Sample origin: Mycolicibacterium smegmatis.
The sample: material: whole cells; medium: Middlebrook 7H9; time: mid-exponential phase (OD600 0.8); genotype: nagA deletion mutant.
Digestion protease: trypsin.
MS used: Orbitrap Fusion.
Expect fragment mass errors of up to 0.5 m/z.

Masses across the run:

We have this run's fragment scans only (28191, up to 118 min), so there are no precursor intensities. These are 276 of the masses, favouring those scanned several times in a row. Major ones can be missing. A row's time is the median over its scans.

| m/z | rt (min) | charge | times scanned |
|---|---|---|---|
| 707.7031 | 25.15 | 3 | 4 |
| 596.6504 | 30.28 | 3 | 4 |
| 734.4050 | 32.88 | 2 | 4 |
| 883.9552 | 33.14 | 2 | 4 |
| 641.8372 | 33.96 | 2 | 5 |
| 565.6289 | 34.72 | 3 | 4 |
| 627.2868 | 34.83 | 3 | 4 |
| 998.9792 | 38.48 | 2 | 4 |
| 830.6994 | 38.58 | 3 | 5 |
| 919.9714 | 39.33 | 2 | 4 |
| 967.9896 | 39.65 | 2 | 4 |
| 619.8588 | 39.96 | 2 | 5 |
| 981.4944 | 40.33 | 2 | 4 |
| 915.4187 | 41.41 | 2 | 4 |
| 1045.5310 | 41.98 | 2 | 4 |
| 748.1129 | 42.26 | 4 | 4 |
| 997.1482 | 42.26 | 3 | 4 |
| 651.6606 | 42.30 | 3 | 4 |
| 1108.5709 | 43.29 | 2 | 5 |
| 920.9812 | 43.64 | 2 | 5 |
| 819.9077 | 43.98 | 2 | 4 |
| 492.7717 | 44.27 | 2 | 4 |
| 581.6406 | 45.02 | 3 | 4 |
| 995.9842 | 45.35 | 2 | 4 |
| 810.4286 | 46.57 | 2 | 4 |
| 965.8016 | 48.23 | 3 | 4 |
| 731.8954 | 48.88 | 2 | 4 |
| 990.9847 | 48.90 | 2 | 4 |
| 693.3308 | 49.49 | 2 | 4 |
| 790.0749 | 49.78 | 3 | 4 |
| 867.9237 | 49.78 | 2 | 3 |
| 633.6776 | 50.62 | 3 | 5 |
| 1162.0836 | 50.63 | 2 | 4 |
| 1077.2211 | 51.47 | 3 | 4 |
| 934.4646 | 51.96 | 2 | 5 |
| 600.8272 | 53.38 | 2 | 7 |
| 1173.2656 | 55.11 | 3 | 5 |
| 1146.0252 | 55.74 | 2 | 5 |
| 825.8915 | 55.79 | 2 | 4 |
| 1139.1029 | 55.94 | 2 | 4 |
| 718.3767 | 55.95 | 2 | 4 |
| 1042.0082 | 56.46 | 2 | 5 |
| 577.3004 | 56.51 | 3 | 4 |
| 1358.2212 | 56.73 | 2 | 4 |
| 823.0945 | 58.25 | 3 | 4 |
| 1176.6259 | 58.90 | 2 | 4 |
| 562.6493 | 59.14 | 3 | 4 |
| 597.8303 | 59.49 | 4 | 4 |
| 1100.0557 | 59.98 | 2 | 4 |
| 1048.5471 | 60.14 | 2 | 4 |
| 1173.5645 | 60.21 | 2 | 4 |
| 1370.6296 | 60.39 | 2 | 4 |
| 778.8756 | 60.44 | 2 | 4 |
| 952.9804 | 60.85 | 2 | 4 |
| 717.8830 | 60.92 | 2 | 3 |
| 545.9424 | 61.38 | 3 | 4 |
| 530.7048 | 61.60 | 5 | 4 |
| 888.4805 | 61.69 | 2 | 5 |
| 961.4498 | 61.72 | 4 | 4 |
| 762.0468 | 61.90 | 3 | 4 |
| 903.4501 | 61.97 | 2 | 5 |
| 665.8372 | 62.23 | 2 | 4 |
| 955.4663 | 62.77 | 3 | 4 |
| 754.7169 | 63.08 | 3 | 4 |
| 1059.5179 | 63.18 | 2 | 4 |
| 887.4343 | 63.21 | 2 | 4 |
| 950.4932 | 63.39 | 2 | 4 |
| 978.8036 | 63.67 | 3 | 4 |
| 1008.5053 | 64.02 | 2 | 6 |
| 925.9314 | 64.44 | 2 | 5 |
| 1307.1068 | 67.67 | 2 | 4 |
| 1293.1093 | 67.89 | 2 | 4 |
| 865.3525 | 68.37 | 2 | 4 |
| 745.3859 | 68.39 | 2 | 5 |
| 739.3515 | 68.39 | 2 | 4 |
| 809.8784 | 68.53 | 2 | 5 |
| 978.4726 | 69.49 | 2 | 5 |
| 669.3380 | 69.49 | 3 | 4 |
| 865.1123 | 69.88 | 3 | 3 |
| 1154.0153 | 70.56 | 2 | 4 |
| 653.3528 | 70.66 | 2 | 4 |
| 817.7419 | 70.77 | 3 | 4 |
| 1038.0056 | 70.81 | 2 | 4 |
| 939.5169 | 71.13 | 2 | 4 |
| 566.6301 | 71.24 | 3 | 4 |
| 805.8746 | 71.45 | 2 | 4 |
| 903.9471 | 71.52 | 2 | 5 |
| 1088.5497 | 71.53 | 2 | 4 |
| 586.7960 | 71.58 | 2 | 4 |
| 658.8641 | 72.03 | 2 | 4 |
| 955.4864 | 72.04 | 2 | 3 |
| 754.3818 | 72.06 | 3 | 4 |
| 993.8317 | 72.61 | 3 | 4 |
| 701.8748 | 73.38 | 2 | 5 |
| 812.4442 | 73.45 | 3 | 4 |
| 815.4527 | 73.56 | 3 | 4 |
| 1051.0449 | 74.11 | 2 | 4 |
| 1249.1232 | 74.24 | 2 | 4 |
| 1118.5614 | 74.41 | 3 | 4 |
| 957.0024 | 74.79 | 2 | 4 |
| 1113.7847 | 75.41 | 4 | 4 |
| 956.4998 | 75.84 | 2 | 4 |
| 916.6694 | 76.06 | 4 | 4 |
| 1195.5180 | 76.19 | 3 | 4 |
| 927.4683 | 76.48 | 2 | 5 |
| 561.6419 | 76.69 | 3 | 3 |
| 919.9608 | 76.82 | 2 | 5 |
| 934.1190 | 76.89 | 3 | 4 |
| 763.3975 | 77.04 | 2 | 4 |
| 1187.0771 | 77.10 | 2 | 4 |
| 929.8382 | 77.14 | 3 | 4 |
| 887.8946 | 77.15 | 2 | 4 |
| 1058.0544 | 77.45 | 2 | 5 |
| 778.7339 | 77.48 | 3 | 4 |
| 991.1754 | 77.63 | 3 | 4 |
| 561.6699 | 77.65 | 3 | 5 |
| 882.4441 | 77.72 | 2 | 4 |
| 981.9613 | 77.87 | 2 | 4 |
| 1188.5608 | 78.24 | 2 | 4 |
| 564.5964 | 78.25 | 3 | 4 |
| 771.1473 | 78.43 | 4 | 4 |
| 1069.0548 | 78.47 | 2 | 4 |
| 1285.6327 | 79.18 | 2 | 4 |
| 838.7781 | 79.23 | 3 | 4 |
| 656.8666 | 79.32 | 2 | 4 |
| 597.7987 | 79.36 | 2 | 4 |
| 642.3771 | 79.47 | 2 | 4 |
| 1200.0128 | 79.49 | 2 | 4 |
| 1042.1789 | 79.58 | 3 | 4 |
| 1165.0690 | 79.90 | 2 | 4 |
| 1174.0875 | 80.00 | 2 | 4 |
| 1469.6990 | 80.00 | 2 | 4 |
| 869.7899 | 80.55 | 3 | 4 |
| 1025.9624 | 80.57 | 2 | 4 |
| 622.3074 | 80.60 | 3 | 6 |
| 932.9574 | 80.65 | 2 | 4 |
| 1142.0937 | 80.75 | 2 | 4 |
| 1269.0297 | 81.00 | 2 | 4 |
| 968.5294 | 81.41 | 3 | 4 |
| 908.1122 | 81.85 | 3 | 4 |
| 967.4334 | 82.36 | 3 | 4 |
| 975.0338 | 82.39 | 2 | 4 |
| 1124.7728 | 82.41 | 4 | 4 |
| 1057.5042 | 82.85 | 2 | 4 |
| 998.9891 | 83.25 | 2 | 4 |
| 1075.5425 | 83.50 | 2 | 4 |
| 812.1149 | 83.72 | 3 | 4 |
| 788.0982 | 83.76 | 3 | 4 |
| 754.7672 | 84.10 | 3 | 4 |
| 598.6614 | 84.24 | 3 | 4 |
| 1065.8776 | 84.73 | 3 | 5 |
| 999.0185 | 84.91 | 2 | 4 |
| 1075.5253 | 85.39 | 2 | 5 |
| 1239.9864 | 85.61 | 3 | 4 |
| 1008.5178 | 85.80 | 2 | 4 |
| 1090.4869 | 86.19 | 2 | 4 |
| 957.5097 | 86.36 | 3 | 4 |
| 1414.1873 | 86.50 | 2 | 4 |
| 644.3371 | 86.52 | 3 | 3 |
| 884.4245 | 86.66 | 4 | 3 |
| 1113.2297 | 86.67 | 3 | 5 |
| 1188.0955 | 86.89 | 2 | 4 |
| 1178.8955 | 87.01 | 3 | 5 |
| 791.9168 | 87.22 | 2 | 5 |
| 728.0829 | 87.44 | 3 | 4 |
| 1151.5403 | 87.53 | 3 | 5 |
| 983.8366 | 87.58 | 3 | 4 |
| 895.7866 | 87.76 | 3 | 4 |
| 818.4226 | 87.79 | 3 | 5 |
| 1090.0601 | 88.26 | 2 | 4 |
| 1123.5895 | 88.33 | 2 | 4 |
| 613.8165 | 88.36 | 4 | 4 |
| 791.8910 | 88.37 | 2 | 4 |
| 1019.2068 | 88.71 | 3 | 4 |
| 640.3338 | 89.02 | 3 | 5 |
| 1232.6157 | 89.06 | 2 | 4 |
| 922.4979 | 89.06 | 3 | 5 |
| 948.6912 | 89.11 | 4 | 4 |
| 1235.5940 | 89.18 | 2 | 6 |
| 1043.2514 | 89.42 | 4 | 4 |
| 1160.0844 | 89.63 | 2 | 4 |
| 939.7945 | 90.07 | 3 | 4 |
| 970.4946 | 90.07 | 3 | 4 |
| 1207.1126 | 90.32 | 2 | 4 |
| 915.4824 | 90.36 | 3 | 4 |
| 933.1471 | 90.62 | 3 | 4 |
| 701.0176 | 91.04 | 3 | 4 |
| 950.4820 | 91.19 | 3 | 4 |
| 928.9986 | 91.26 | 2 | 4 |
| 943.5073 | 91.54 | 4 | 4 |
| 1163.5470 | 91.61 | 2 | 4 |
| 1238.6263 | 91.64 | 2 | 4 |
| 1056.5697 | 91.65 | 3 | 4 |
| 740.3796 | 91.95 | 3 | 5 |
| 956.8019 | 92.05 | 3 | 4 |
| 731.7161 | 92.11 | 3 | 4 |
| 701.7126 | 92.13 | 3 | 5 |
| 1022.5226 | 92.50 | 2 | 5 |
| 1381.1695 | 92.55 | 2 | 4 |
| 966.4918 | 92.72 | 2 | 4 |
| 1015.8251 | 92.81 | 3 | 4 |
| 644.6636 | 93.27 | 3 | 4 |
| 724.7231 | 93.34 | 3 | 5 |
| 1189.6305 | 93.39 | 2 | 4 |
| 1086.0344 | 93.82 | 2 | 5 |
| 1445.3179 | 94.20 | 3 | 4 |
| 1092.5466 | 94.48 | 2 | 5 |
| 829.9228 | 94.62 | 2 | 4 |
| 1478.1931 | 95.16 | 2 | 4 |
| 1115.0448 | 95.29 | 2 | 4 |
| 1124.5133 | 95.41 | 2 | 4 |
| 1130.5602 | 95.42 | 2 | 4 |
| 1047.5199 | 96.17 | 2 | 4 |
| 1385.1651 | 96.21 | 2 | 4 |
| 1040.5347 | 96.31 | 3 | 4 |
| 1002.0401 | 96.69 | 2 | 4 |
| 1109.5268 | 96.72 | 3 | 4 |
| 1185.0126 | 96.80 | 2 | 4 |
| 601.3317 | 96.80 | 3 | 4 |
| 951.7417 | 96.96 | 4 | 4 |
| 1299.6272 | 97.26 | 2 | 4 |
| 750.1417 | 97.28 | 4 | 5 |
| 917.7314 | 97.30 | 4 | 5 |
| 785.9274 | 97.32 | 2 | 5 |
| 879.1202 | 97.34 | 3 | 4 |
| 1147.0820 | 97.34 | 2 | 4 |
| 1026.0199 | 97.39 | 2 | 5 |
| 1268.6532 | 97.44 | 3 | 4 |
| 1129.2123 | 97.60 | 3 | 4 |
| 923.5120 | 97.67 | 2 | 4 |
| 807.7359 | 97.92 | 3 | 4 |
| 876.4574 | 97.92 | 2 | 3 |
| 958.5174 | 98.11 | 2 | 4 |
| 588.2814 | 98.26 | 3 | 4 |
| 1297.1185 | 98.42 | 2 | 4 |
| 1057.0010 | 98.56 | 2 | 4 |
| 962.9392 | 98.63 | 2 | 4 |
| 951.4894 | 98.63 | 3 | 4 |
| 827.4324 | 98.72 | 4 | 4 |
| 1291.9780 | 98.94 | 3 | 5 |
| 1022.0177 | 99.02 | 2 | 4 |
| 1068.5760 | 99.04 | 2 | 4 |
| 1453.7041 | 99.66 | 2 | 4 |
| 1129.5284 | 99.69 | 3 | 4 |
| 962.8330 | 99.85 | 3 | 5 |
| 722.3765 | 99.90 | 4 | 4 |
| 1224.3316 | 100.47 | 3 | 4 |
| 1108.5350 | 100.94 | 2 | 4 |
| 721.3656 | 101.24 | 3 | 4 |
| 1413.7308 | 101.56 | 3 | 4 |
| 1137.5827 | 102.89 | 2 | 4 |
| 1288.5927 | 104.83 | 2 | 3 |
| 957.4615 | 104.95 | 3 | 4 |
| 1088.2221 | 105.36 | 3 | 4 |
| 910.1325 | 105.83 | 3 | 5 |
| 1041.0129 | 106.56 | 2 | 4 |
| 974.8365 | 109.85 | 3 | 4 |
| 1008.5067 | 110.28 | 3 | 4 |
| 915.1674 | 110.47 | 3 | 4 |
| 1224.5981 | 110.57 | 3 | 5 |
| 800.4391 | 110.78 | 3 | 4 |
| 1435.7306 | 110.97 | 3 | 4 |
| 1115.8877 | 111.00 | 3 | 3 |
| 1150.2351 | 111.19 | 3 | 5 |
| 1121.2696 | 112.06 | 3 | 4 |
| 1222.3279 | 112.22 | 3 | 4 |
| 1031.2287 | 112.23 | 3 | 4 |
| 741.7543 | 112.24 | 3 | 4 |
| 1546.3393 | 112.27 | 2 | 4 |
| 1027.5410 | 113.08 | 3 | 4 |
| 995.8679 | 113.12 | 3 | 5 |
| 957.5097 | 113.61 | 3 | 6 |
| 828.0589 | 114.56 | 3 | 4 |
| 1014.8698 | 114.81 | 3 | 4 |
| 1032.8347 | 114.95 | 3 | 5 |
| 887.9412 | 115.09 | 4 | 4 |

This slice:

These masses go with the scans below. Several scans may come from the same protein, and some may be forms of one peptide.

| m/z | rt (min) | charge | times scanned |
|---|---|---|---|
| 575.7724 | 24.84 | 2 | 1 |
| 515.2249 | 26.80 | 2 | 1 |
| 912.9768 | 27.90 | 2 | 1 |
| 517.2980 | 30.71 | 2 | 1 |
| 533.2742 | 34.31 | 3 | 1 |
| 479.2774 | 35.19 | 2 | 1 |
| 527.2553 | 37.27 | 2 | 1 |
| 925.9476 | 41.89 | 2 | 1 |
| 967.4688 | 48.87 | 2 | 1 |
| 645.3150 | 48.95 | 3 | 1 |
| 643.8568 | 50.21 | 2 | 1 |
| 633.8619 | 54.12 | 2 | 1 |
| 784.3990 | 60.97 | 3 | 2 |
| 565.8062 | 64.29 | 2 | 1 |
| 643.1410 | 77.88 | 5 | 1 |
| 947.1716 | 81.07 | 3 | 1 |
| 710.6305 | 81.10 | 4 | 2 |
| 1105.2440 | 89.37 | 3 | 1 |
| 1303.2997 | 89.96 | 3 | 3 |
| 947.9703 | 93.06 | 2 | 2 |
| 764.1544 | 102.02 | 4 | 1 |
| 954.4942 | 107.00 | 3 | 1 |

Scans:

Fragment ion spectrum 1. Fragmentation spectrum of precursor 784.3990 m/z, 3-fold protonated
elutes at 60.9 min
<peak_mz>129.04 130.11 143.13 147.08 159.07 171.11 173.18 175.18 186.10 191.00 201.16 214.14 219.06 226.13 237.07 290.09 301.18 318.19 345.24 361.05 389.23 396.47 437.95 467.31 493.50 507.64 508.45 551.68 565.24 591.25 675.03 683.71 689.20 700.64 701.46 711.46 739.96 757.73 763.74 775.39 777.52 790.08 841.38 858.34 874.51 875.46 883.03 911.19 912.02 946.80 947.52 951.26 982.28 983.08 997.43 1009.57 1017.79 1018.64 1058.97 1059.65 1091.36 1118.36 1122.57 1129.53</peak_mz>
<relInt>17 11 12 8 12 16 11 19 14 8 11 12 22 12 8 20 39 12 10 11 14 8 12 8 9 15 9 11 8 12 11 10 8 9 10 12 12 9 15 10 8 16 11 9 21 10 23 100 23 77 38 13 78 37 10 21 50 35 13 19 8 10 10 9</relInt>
Rank 1: VAM(ox)AAAGWVIHVDRFPNPNNR
Confidence in the match: firm
From: Uncharacterized protein (MSMEI_3860, I7FNN4)
Peak annotations:
* 911.19 = y15^2
* 982.28 = y17^2
* 946.80 = y16^2
* 1017.79 = y18^2
* 290.09 = a3
* 175.18 = y1
* 171.11 = b2
* 389.23 = b4
* 159.07 = immonium W
* 143.13 = a2
* 318.19 = b3
* 739.96 = y12^2
* 711.46 = y6
* 841.38 = y7-NH3
* 683.71 = y11^2
* 858.34 = y7
* 1129.53 = y9
* 1091.36 = y19^2
* 565.24 = y9^2

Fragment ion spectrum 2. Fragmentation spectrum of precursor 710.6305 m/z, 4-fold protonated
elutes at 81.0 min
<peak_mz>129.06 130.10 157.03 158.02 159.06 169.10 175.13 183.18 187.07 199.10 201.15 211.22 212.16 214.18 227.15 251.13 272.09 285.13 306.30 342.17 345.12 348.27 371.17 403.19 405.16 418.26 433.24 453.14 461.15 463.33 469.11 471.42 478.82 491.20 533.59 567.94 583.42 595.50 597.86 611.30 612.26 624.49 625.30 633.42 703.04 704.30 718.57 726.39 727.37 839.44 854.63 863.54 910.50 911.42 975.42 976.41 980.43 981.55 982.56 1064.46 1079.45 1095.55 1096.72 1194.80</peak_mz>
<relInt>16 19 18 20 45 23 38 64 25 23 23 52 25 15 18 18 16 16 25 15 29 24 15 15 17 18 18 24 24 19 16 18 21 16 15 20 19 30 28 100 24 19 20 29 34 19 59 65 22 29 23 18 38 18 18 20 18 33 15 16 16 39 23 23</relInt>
Rank 1: LPLHPPAHWDTVAPLVNAAIDHEAVR
Confidence in the match: firm
From: Uncharacterized protein (MSMEI_3860, I7FNN4)
Peak annotations:
* 611.30 = y5
* 726.39 = y6 or b7
* 183.18 = a2
* 718.57 = b13^2
* 211.22 = b2
* 159.06 = immonium W
* 1095.55 = y10
* 910.50 = y8
* 175.13 = y1
* 703.04 = y13^2
* 981.55 = y9
* 633.42 = b11^2
* 345.12 = y3
* 839.44 = y7
* 597.86 = y11^2 or y17^3
* 306.30 = y5^2 or b3-H2O
* 612.26 = y5 iso1
* 461.15 = b4
* 1096.72 = y10 iso1
* 911.42 = y8 iso1
* 863.54 = b8
* 982.56 = y9 iso1

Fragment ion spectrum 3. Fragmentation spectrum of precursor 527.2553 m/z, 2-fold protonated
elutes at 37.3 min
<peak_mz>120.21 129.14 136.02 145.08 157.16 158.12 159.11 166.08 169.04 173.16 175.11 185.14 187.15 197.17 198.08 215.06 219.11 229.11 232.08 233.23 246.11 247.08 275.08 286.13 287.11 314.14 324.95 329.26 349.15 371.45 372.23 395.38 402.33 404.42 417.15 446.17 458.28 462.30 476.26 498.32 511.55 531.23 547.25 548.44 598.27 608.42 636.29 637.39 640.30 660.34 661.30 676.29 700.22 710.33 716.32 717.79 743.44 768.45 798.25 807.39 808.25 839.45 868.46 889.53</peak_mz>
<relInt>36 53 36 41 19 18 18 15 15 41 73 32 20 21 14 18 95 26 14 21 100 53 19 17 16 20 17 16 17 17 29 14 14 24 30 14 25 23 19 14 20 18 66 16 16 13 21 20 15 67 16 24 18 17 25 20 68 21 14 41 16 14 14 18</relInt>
Rank 1: FVM(ox)LADDAR
Confidence in the match: firm
From: Uncharacterized protein (MSMEI_3860, I7FNN4)
Peak annotations:
* 246.11 = y2
* 219.11 = a2
* 175.11 = y1
* 660.34 = y6
* 547.25 = y5
* 807.39 = y7
* 229.11 = b2-H2O or y2-NH3
* 404.42 = y7^2
* 476.26 = y4
* 808.25 = y7 iso1
* 661.30 = y6 iso1
* 548.44 = y5 iso1

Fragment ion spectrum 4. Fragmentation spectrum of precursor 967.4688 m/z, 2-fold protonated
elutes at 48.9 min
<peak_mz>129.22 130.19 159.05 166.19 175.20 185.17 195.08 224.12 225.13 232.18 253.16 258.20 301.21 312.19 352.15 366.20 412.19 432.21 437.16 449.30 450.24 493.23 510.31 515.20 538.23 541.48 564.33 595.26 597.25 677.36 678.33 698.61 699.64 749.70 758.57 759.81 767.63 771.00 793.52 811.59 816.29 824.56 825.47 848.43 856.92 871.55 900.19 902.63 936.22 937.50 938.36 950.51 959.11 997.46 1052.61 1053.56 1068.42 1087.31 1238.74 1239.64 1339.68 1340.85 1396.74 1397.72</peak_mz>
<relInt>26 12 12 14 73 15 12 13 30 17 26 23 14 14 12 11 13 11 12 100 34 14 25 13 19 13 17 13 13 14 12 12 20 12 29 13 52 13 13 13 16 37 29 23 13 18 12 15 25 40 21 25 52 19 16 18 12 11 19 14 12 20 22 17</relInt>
Rank 1: WVDHGTSVDLFLDHHR
Confidence in the match: firm
From: Uncharacterized protein (MSMEI_3860, I7FNN4)
Peak annotations:
* 449.30 = y3
* 175.20 = y1
* 767.63 = y13^2
* 937.50 = y7
* 824.56 = y6
* 450.24 = y3 iso1
* 510.31 = a4
* 258.20 = a2
* 1396.74 = y12
* 938.36 = y7 iso1
* 1238.74 = y10
* 538.23 = b4
* 997.46 = b9
* 1397.72 = y12 iso1
* 564.33 = y4
* 1052.61 = y8
* 312.19 = y2
* 677.36 = y5
* 595.26 = b5
* 1339.68 = y11

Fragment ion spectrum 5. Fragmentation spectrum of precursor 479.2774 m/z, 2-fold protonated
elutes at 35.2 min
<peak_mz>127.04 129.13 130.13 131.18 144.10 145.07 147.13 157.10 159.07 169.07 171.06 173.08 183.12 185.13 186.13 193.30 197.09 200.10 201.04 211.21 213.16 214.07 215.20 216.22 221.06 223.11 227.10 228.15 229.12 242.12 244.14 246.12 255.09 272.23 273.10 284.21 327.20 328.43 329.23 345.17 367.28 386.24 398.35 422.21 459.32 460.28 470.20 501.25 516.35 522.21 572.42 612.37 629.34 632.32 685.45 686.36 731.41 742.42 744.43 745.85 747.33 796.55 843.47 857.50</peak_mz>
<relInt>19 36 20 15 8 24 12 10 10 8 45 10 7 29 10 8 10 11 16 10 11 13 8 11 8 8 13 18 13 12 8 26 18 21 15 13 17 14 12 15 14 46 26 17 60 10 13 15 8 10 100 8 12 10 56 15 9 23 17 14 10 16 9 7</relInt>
Rank 1: GSQLLNVAR
Confidence in the match: firm
From: Glutamine amidotransferase class-I (MSMEG_6690, A0R6W0)
Peak annotations:
* 572.42 = y5
* 459.32 = y4
* 685.45 = y6
* 386.24 = b4
* 246.12 = y2
* 145.07 = b2
* 127.04 = b2-H2O
* 228.15 = y2-H2O
* 255.09 = b3-H2O
* 327.20 = y3-H2O
* 345.17 = y3
* 273.10 = b3
* 686.36 = y6 iso1
* 470.20 = p-H2O^2
* 460.28 = y4 iso1
* 157.10 = y1-H2O

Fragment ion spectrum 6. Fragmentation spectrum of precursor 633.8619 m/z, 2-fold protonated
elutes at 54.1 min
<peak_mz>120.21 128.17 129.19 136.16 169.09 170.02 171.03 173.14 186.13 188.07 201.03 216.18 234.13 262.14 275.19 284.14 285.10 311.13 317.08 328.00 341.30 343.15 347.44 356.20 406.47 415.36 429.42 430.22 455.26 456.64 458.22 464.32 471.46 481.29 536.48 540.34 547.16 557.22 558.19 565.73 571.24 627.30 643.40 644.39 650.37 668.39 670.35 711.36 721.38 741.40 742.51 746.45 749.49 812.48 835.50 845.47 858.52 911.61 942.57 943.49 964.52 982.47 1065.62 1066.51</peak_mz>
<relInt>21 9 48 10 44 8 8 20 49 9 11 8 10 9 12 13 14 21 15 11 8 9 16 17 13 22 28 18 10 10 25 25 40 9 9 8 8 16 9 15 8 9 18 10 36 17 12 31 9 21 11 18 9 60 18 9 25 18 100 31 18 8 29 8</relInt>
Rank 1: VANAVAALDVAPR
Confidence in the match: firm
From: L-threonine aldolase (MSMEI_4344, I7GDH3)
Peak annotations:
* 812.48 = y8
* 741.40 = y7
* 911.61 = y9
* 356.20 = b4
* 557.22 = y5
* 285.10 = b3
* 670.35 = y6
* 742.51 = y7 iso1
* 455.26 = b5
* 343.15 = y3
* 982.47 = y10
* 171.03 = b2

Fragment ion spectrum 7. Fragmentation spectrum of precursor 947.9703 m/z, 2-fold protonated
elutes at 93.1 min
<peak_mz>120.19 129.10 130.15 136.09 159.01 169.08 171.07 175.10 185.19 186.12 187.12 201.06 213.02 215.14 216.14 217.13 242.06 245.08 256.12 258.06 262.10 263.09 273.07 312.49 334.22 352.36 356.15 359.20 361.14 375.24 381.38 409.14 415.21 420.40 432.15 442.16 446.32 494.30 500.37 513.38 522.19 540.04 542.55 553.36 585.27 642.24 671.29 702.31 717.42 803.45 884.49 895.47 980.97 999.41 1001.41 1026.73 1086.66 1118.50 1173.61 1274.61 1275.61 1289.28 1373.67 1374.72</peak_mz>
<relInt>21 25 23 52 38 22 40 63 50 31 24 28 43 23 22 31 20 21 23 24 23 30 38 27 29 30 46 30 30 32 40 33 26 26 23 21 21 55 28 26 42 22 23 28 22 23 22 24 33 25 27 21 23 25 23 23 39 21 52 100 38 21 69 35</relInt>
Rank 1: FGFGIVTSSDVYYQGVR
Confidence in the match: firm
From: Agmatinase (MSMEI_4349, I7GDH8)
Peak annotations:
* 1274.61 = y11
* 1373.67 = y12
* 175.10 = y1
* 494.30 = a5
* 136.09 = immonium Y
* 1173.61 = y10
* 522.19 = b5
* 1086.66 = y9
* 1275.61 = y11 iso1
* 1374.72 = y12 iso1
* 409.14 = b4
* 334.22 = b3-H2O
* 500.37 = y8^2
* 884.49 = y7
* 999.41 = y8
* 256.12 = y2-H2O
* 442.16 = y4-NH3

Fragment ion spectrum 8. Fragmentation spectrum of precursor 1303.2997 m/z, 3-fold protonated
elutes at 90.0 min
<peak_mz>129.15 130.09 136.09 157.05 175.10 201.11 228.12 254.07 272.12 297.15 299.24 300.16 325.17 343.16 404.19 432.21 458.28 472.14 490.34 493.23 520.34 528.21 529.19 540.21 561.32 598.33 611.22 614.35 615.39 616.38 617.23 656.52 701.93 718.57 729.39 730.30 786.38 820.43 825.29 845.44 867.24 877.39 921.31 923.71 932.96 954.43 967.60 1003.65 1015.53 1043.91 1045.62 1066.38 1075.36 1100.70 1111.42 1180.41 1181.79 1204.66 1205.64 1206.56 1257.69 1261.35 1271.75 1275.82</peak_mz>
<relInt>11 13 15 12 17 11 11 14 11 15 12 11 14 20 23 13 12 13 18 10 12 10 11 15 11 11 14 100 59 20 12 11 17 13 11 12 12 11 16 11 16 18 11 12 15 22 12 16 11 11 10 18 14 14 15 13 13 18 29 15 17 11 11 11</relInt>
Rank 1: PSSAFASDNAAPAHPNVLDAITAANTGAAPSYGADPITQR
Confidence in the match: good
From: L-threonine aldolase (MSMEI_4344, I7GDH3)
Peak annotations:
* 614.35 = y5
* 404.19 = y3
* 343.16 = b4
* 1204.66 = y11
* 490.34 = b5
* 877.39 = b9
* 175.10 = y1
* 136.09 = immonium Y
* 254.07 = b3-H2O
* 325.17 = b4-H2O
* 157.05 = a2
* 967.60 = b20^2
* 729.39 = y6
* 272.12 = b3
* 845.44 = y17^2
* 561.32 = b6

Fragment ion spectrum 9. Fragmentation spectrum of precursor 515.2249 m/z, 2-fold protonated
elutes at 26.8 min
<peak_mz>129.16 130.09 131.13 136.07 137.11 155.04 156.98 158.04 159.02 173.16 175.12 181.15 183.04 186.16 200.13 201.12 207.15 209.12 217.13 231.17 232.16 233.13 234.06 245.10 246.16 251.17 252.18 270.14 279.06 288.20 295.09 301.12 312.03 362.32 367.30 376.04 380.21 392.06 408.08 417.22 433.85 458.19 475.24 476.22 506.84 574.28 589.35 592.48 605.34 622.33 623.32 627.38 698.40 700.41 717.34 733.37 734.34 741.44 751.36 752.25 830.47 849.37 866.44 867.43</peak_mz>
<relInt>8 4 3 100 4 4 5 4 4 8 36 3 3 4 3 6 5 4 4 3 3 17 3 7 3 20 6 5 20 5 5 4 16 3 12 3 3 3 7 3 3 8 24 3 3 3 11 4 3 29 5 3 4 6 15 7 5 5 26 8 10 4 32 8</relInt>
Rank 1: YDEFYHR
Confidence in the match: firm
From: Uncharacterized protein (MSMEI_3860, I7FNN4)
Peak annotations:
* 175.12 = y1
* 866.44 = y6
* 622.33 = y4
* 751.36 = y5
* 475.24 = y3
* 279.06 = b2
* 251.17 = a2
* 312.03 = y2 or y4^2
* 367.30 = y5-H2O^2
* 752.25 = y5 iso1
* 458.19 = y3-NH3
* 867.43 = y6 iso1
* 733.37 = y5-H2O
* 408.08 = b3
* 623.32 = y4 iso1
* 849.37 = y6-NH3
* 605.34 = y4-NH3
* 476.22 = y3 iso1
* 380.21 = a3

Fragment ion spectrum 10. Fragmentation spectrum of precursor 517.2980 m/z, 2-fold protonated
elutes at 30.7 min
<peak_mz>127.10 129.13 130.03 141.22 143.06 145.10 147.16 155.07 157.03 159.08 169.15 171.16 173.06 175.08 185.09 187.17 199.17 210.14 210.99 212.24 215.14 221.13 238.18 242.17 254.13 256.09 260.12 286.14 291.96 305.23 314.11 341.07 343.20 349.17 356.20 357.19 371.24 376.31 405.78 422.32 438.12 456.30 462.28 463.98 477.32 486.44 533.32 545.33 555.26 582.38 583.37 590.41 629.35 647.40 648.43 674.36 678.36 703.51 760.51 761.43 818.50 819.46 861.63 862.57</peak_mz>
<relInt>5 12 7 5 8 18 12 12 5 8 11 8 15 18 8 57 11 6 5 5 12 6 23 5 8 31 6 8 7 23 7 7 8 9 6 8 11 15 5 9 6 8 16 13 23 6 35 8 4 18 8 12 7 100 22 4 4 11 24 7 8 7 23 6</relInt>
Rank 1: ATTIGLTASAK
Confidence in the match: firm
From: Peroxynitrite isomerase 1 (MSMEG_6574, A0R6J8)
Peak annotations:
* 647.40 = y7
* 256.09 = b3-H2O
* 760.51 = y8
* 861.63 = y9
* 305.23 = y3
* 477.32 = y5
* 648.43 = y7 iso1
* 145.10 = a2
* 173.06 = b2
* 376.31 = y4
* 590.41 = y6
* 147.16 = y1
* 129.13 = y1-H2O
* 155.07 = b2-H2O
* 761.43 = y8 iso1
* 629.35 = y7-H2O
* 862.57 = y9 iso1

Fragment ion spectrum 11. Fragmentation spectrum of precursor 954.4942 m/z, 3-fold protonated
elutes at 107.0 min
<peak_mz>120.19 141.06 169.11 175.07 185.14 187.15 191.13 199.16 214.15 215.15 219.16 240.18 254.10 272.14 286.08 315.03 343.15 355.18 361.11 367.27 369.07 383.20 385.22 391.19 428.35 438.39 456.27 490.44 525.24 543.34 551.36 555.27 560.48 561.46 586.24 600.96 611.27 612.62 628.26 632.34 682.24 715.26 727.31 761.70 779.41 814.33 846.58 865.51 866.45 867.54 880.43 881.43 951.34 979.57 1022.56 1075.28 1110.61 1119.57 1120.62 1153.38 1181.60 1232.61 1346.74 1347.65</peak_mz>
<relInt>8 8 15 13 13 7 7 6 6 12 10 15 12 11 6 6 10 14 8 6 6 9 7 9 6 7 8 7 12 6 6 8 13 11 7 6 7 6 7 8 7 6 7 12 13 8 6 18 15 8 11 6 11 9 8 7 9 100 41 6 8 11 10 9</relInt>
Rank 1: GLTLASPTDANEVFVNLPAATFAAVSER
Confidence in the match: firm
From: L-threonine aldolase (MSMEI_4344, I7GDH3)
Peak annotations:
* 1119.57 = y11
* 1120.62 = y11 iso1
* 560.48 = y11^2
* 779.41 = y7
* 175.07 = y1
* 525.24 = b6-H2O
* 254.10 = b3-H2O
* 272.14 = b3
* 1232.61 = y12
* 951.34 = y9
* 880.43 = y8
* 1346.74 = y13
* 1347.65 = y13 iso1
* 391.19 = y3
* 632.34 = y6
* 120.19 = immonium F
* 1022.56 = y10
* 456.27 = b5
* 385.22 = b4
* 367.27 = b4-H2O
* 543.34 = b6
* 428.35 = a5
* 881.43 = y8 iso1
* 846.58 = y16^2
* 286.08 = y2-H2O

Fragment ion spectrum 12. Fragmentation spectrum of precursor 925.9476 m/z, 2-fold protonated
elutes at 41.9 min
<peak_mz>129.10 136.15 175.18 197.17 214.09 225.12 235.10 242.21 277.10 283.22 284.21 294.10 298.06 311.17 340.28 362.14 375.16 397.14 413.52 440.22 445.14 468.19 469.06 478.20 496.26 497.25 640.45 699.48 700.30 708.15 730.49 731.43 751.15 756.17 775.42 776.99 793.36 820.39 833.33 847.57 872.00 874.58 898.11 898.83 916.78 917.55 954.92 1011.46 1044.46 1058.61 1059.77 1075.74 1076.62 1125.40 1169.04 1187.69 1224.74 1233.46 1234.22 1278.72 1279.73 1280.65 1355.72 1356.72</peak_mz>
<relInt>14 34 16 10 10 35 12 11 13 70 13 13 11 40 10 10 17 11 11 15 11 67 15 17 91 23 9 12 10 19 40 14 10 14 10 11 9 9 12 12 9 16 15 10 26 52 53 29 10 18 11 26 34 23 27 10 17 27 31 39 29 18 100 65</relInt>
Rank 1: HSDGVPAEALVSSPEAER
Confidence in the match: firm
From: Uncharacterized protein (MSMEI_3860, I7FNN4)
Peak annotations:
* 1355.72 = y13
* 496.26 = b5
* 1356.72 = y13 iso1
* 225.12 = b2
* 1076.62 = b11
* 497.25 = b5 iso1
* 1058.61 = y10
* 478.20 = b5-H2O
* 375.16 = y3
* 175.18 = y1
* 874.58 = y8
* 397.14 = b4
* 1059.77 = y10 iso1
* 340.28 = b3
* 775.42 = y7 or b8-H2O
* 197.17 = a2
* 1187.69 = y11
* 793.36 = b8

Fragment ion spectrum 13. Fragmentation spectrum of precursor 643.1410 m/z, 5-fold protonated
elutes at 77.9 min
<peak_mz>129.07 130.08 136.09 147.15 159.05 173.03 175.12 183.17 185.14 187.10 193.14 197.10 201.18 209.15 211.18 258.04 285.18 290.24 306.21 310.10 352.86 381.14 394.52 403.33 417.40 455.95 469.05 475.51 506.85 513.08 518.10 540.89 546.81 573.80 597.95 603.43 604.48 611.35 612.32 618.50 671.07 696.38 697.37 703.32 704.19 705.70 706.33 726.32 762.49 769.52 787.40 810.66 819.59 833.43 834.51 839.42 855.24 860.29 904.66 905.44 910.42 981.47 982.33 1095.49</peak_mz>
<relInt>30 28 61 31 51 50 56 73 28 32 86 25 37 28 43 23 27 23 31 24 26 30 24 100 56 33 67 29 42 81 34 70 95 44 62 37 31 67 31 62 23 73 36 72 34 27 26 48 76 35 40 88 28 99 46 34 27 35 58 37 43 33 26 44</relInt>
Against scan 2, the neutral mass is about 372.18 Da heavier. Shared peaks include that scan's y1, y5, y7, y8, y9 and y10. Moved by the same mass, divided by the ion's charge: scan 2's b4 to 833.43 (b7 here), b11^2 to 819.59 (b14^2 here), b13^2 to 904.66 (b16^2 here).
Rank 1: TDRLPLHPPAHWDTVAPLVNAAIDHEAVR
Confidence in the match: firm
From: Uncharacterized protein (MSMEI_3860, I7FNN4)
Peak annotations:
* 833.43 = b7
* 696.38 = b6
* 611.35 = y5
* 618.50 = b11^2
* 597.95 = y17^3 or y11^2
* 904.66 = b16^2
* 175.12 = y1
* 417.40 = b7^2
* 159.05 = immonium W
* 726.32 = y6
* 834.51 = b7 iso1
* 1095.49 = y10
* 910.42 = y8
* 697.37 = b6 iso1
* 839.42 = y7
* 981.47 = y9
* 187.10 = b3^2
* 612.32 = y5 iso1
* 819.59 = b14^2
* 982.33 = y9 iso1
* 706.33 = b19^3

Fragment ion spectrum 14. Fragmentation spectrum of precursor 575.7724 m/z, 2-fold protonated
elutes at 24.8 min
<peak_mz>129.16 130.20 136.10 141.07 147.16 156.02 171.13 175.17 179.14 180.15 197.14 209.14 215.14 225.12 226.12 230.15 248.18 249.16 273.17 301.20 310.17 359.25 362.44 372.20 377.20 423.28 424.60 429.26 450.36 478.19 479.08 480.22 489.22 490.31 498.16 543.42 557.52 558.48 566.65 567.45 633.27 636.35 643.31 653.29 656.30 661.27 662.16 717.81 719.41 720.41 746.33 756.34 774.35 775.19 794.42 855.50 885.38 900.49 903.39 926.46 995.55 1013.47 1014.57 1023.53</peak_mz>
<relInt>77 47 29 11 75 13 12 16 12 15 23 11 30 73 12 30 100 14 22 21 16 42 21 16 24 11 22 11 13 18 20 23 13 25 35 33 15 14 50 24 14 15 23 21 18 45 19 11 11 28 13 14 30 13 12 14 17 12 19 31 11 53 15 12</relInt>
Rank 1: HSASDYLETK
Confidence in the match: firm
From: Putative S-adenosyl-L-methionine-dependent methyltransferase MSMEG_1479/MSMEI_1443 (MSMEG_1479, A0QSH3)
Peak annotations:
* 248.18 = y2
* 129.16 = y1-H2O
* 147.16 = y1
* 225.12 = b2
* 1013.47 = y9
* 566.65 = p-H2O^2
* 661.27 = b6
* 359.25 = y3-H2O
* 498.16 = b5
* 926.46 = y8
* 774.35 = b7
* 230.15 = y2-H2O
* 136.10 = immonium Y
* 490.31 = y4
* 377.20 = y3
* 197.14 = a2
* 643.31 = b6-H2O
* 480.22 = b5-H2O
* 653.29 = y5
* 662.16 = b6 iso1
* 903.39 = b8
* 885.38 = b8-H2O
* 1014.57 = y9 iso1
* 636.35 = y5-NH3
* 633.27 = a6
* 756.34 = b7-H2O
* 855.50 = y7
* 746.33 = a7
* 775.19 = b7 iso1

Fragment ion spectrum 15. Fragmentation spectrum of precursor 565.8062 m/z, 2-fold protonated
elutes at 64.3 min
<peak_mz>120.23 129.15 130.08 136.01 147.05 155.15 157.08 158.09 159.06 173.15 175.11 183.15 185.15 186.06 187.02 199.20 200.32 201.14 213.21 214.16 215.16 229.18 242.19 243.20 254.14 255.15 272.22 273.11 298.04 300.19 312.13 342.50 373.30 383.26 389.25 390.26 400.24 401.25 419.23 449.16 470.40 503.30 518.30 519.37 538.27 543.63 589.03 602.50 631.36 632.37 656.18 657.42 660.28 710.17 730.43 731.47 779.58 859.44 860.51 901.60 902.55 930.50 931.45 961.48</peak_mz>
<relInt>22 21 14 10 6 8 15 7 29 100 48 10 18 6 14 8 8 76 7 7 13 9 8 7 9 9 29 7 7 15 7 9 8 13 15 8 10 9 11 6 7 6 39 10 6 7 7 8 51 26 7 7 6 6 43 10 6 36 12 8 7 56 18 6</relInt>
Rank 1: SLAEVLEVDR
Confidence in the match: firm
From: Uncharacterized protein (MSMEI_3860, I7FNN4)
Peak annotations:
* 173.15 = a2
* 201.14 = b2
* 930.50 = y8
* 631.36 = y5
* 175.11 = y1
* 730.43 = y6
* 518.30 = y4
* 859.44 = y7
* 272.22 = b3
* 632.37 = y5 iso1
* 931.45 = y8 iso1
* 157.08 = y1-H2O
* 389.25 = y3
* 383.26 = b4-H2O
* 860.51 = y7 iso1
* 519.37 = y4 iso1
* 731.47 = y6 iso1
* 183.15 = b2-H2O
* 401.25 = b4
* 254.14 = b3-H2O
* 373.30 = a4

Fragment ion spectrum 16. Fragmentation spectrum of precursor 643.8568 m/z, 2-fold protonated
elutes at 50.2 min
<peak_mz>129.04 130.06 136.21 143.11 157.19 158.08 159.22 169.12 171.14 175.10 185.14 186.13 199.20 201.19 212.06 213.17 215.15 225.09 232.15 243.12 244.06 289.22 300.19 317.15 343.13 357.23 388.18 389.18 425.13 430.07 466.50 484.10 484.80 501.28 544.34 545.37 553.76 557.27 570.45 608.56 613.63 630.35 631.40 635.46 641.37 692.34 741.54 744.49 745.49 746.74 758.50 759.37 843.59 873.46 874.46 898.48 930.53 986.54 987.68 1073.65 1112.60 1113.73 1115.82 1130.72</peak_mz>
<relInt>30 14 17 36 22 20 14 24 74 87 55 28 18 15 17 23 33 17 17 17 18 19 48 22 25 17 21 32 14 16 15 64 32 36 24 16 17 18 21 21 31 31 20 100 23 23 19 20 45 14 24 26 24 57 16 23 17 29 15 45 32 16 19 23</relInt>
Against scan 15, the neutral mass is about 156.10 Da heavier. The peaks in common include scan 15's y1, y3 and y8. Shifted by that mass: scan 15's b2 to 357.23 (b3 here), b4 to 557.27 (b5 here).
Rank 1: RSLAEVLEVDR
Confidence in the match: firm
From: Uncharacterized protein (MSMEI_3860, I7FNN4)
Peak annotations:
* 175.10 = y1
* 389.18 = y3
* 1112.60 = b10
* 129.04 = a1
* 898.48 = b8
* 1130.72 = y10
* 157.19 = y1-H2O
* 244.06 = b2
* 557.27 = b5
* 930.53 = y8
* 357.23 = b3
* 1113.73 = b10 iso1

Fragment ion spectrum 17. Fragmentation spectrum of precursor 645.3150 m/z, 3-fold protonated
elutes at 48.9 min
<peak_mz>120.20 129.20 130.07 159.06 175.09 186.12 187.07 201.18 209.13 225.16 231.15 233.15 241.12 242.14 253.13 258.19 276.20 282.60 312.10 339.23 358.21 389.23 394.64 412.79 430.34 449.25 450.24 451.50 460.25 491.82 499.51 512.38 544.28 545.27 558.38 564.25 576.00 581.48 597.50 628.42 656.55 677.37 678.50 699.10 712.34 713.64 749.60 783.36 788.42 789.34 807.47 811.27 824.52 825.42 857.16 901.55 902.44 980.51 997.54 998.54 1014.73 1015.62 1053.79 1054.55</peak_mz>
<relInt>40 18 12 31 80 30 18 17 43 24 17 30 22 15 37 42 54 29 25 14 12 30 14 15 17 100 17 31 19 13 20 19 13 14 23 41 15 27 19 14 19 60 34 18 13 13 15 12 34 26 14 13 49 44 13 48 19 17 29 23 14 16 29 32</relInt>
Same neutral mass as scan 4, at another charge and at about the same time. The peaks in common include that scan's b9, y1, y2, y3, y4, y5 and y6.
Rank 1: WVDHGTSVDLFLDHHR
Confidence in the match: firm
From: Uncharacterized protein (MSMEI_3860, I7FNN4)
Peak annotations:
* 449.25 = y3
* 175.09 = y1
* 677.37 = y5
* 824.52 = y6
* 258.19 = a2
* 564.25 = y4
* 120.20 = immonium F
* 678.50 = y5 iso1
* 159.06 = immonium W
* 997.54 = b9
* 312.10 = y2
* 225.16 = y3^2
* 998.54 = b9 iso1
* 499.51 = b9^2
* 699.10 = y12^2
* 450.24 = y3 iso1
* 412.79 = y6^2
* 339.23 = y5^2
* 783.36 = b7

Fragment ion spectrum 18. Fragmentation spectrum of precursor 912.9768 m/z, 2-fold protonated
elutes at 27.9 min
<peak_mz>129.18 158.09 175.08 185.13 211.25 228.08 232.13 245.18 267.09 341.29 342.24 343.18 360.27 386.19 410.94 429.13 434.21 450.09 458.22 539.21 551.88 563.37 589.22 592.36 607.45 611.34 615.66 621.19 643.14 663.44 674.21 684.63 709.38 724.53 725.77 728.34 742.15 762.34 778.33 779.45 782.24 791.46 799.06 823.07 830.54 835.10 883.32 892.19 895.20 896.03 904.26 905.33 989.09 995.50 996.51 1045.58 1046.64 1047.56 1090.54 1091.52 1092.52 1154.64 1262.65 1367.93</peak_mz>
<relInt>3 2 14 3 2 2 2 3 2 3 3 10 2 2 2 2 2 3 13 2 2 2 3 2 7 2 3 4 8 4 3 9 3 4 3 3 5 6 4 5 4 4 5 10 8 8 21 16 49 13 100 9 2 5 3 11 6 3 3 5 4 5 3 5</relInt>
Rank 1: ARDDGRPLHAEVGYIR
Confidence in the match: good
From: Peroxynitrite isomerase 1 (MSMEG_6574, A0R6J8)
Peak annotations:
* 904.26 = p-H2O^2
* 175.08 = y1
* 458.22 = b4
* 343.18 = b3
* 684.63 = y12^2
* 607.45 = y5
* 1154.64 = y10
* 434.21 = y3-NH3
* 228.08 = b2
* 211.25 = b2-NH3
* 158.09 = y1-NH3

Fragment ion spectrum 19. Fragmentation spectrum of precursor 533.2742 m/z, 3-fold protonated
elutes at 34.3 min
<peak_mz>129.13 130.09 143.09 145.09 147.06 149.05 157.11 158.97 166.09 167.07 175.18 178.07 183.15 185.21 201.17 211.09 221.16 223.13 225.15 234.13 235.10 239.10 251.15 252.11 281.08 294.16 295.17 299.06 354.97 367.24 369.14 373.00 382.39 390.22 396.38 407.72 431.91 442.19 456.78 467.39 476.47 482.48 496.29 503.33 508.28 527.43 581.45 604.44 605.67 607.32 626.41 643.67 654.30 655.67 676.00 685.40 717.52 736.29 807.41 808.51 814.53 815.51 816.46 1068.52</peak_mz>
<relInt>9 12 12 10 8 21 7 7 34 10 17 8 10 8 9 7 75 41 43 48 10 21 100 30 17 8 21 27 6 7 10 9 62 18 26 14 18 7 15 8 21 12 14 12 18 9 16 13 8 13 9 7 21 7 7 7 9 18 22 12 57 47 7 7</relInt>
Rank 1: DDGRPLHAEVGYIR
Confidence in the match: good
From: Peroxynitrite isomerase 1 (MSMEG_6574, A0R6J8)
Peak annotations:
* 396.38 = b7^2
* 807.41 = y7
* 654.30 = b6
* 508.28 = y4
* 736.29 = y6
* 175.18 = y1
* 456.78 = y12^3
* 496.29 = b9^2
* 607.32 = y5
* 808.51 = y7 iso1
* 527.43 = p-H2O^3
* 157.11 = y1-H2O

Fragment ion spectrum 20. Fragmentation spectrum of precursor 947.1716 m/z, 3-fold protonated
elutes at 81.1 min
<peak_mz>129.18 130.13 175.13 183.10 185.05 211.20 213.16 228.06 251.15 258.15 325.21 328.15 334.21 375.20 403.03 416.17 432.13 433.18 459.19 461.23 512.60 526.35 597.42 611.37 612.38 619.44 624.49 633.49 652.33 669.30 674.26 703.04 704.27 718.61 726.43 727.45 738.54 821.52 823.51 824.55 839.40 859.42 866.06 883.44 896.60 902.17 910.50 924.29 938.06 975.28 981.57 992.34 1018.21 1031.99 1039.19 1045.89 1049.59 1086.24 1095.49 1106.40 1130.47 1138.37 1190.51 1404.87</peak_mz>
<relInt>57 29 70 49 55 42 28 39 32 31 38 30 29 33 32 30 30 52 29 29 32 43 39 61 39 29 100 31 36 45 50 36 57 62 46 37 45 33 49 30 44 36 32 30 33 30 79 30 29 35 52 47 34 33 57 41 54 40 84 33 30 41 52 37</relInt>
The same neutral mass as scan 2, at another charge and at about the same time. The peaks in common include that scan's b13^2, y1, y5, y7, y8, y9, y10 and y13^2.
Rank 1: LPLHPPAHWDTVAPLVNAAIDHEAVR
Confidence in the match: firm
From: Uncharacterized protein (MSMEI_3860, I7FNN4)
Peak annotations:
* 1095.49 = y10
* 910.50 = y8
* 175.13 = y1
* 718.61 = b13^2
* 611.37 = y5
* 1049.59 = b9
* 1190.51 = y22^2
* 981.57 = y9
* 183.10 = a2
* 823.51 = b15^2
* 726.43 = b7 or y6
* 738.54 = y14^2
* 839.40 = y7
* 211.20 = b2
* 1404.87 = y13
* 703.04 = y13^2
* 633.49 = b11^2
* 328.15 = b6^2 or y3-NH3
* 432.13 = b8^2
* 461.23 = b4

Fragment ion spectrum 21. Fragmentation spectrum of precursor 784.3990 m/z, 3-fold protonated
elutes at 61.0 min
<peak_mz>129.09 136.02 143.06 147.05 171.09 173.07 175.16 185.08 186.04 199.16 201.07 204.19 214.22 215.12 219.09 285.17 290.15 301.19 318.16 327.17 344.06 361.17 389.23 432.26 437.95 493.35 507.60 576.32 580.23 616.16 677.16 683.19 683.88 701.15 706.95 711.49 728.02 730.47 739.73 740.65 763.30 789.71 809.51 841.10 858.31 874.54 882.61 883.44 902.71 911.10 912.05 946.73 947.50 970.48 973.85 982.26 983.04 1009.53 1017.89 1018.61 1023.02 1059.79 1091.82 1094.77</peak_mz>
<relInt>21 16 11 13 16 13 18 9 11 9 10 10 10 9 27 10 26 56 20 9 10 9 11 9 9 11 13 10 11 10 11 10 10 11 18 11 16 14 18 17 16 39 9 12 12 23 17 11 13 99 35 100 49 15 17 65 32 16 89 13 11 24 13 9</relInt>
Same precursor as scan 1 and at about the same time. Recurring here: that scan's b4, y1, y6, y7, y15^2, y16^2, y17^2 and y18^2.
Rank 1: VAM(ox)AAAGWVIHVDRFPNPNNR
Confidence in the match: firm
From: Uncharacterized protein (MSMEI_3860, I7FNN4)
Peak annotations:
* 946.73 = y16^2
* 911.10 = y15^2
* 1017.89 = y18^2
* 982.26 = y17^2
* 789.71 = y13^2
* 290.15 = a3
* 318.16 = b3
* 175.16 = y1
* 882.61 = y14^2
* 171.09 = b2
* 728.02 = y19^3
* 858.31 = y7
* 711.49 = y6
* 143.06 = a2
* 389.23 = b4
* 580.23 = b16^3

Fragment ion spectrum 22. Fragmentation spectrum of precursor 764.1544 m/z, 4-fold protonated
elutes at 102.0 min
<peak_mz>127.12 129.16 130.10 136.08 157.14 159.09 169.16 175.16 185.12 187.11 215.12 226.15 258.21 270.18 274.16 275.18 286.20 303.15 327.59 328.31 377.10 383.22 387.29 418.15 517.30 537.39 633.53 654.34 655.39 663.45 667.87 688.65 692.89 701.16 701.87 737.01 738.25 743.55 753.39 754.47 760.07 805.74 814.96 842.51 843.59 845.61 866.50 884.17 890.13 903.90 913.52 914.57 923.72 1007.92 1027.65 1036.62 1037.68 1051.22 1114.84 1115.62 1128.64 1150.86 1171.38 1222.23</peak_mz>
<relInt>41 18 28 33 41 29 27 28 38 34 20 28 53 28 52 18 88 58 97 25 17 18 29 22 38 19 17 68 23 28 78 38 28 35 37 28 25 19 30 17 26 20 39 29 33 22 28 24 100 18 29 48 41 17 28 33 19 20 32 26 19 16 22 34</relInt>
Rank 1: VWTPQTIKDFIDHAHDLGLLVHVDGAR
Confidence in the match: firm
From: L-threonine aldolase (MSMEI_4344, I7GDH3)
Peak annotations:
* 890.13 = y24^3
* 286.20 = b2
* 654.34 = y6
* 303.15 = y3
* 258.21 = a2
* 923.72 = y25^3
* 157.14 = y1-H2O
* 814.96 = y22^3
* 517.30 = y5
* 701.87 = y13^2
* 1036.62 = y10
* 1114.84 = y20^2
* 753.39 = y7
* 159.09 = immonium W
* 387.29 = b3
* 737.01 = y14^2
* 175.16 = y1
* 866.50 = y8
* 655.39 = y6 iso1
* 418.15 = y4
* 1171.38 = y21^2
* 805.74 = y15^2
* 743.55 = y20^3
* 1037.68 = y10 iso1
* 537.39 = y15^3
* 754.47 = y7 iso1

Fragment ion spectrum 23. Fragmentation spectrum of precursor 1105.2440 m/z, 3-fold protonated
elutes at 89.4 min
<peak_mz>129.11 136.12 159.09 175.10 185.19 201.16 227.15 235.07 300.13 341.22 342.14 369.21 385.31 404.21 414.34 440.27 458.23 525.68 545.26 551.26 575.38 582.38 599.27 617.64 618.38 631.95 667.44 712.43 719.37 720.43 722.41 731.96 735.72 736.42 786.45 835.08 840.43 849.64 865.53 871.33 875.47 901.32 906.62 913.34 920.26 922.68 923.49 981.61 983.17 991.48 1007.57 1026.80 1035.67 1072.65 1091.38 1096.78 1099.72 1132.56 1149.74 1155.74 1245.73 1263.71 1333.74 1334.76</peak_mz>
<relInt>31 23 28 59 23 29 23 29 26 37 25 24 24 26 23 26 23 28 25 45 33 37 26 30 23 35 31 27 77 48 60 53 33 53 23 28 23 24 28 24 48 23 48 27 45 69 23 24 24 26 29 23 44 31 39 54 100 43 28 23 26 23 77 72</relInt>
Rank 1: VPAPDRVEWVLAHPTGITEIQEGTLTVGGDR
Confidence in the match: good
From: Peroxynitrite isomerase 1 (MSMEG_6574, A0R6J8)
Peak annotations:
* 1333.74 = b12
* 1334.76 = b12 iso1
* 922.68 = y18^2
* 175.10 = y1
* 875.47 = y9
* 920.26 = b17^2
* 1132.56 = y11
* 1091.38 = b20^2
* 631.95 = b11^2
* 575.38 = b10^2
* 667.44 = b12^2
* 159.09 = immonium W
* 1149.74 = b10
* 835.08 = b15^2
* 1245.73 = y12
* 404.21 = y4
* 991.48 = y19^2
* 618.38 = b6-H2O
* 1155.74 = b21^2

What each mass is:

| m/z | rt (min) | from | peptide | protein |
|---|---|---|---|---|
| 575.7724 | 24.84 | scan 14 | HSASDYLETK | MSMEG_1479 |
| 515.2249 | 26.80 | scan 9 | YDEFYHR | Uncharacterized protein (I7FNN4) |
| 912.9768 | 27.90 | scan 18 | ARDDGRPLHAEVGYIR | MSMEG_6574 |
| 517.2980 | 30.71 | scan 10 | ATTIGLTASAK | MSMEG_6574 |
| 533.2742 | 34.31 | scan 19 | DDGRPLHAEVGYIR | MSMEG_6574 |
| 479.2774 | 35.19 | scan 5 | GSQLLNVAR | Glutamine amidotransferase class-I (A0R6W0) |
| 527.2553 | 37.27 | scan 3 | FVM(ox)LADDAR | Uncharacterized protein (I7FNN4) |
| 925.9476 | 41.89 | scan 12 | HSDGVPAEALVSSPEAER | Uncharacterized protein (I7FNN4) |
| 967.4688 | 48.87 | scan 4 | WVDHGTSVDLFLDHHR | Uncharacterized protein (I7FNN4) |
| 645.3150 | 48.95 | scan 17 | WVDHGTSVDLFLDHHR | Uncharacterized protein (I7FNN4) |
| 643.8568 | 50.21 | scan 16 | RSLAEVLEVDR | Uncharacterized protein (I7FNN4) |
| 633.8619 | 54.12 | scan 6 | VANAVAALDVAPR | L-threonine aldolase (I7GDH3) |
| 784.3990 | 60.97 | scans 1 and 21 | VAM(ox)AAAGWVIHVDRFPNPNNR | Uncharacterized protein (I7FNN4) |
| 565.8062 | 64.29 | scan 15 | SLAEVLEVDR | Uncharacterized protein (I7FNN4) |
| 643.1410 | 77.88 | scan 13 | TDRLPLHPPAHWDTVAPLVNAAIDHEAVR | Uncharacterized protein (I7FNN4) |
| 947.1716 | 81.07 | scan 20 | LPLHPPAHWDTVAPLVNAAIDHEAVR | Uncharacterized protein (I7FNN4) |
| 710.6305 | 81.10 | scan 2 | LPLHPPAHWDTVAPLVNAAIDHEAVR | Uncharacterized protein (I7FNN4) |
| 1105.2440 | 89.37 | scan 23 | VPAPDRVEWVLAHPTGITEIQEGTLTVGGDR | MSMEG_6574 |
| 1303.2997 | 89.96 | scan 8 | PSSAFASDNAAPAHPNVLDAITAANTGAAPSYGADPITQR | L-threonine aldolase (I7GDH3) |
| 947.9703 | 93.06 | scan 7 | FGFGIVTSSDVYYQGVR | Agmatinase (I7GDH8) |
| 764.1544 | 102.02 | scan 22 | VWTPQTIKDFIDHAHDLGLLVHVDGAR | L-threonine aldolase (I7GDH3) |
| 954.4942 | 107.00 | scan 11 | GLTLASPTDANEVFVNLPAATFAAVSER | L-threonine aldolase (I7GDH3) |

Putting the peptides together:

- Scans 1, 2, 3, 4, 9, 12, 13, 15, 16, 17, 20 and 21: 9 peptides of Uncharacterized protein (MSMEI_3860, I7FNN4). These scans cover residues 32-47, 72-92, 122-159, 175-181, 192-209 and 317-327 of its 327 residues.
- Scans 6, 8, 11 and 22: 4 peptides of L-threonine aldolase (MSMEI_4344, I7GDH3). These scans cover residues 5-44, 152-191 and 278-305 of its 341 residues.
- Scans 10, 18, 19 and 23: 4 peptides of Peroxynitrite isomerase 1 (MSMEG_6574, A0R6J8). These scans cover residues 56-102 and 109-119 of its 161 residues.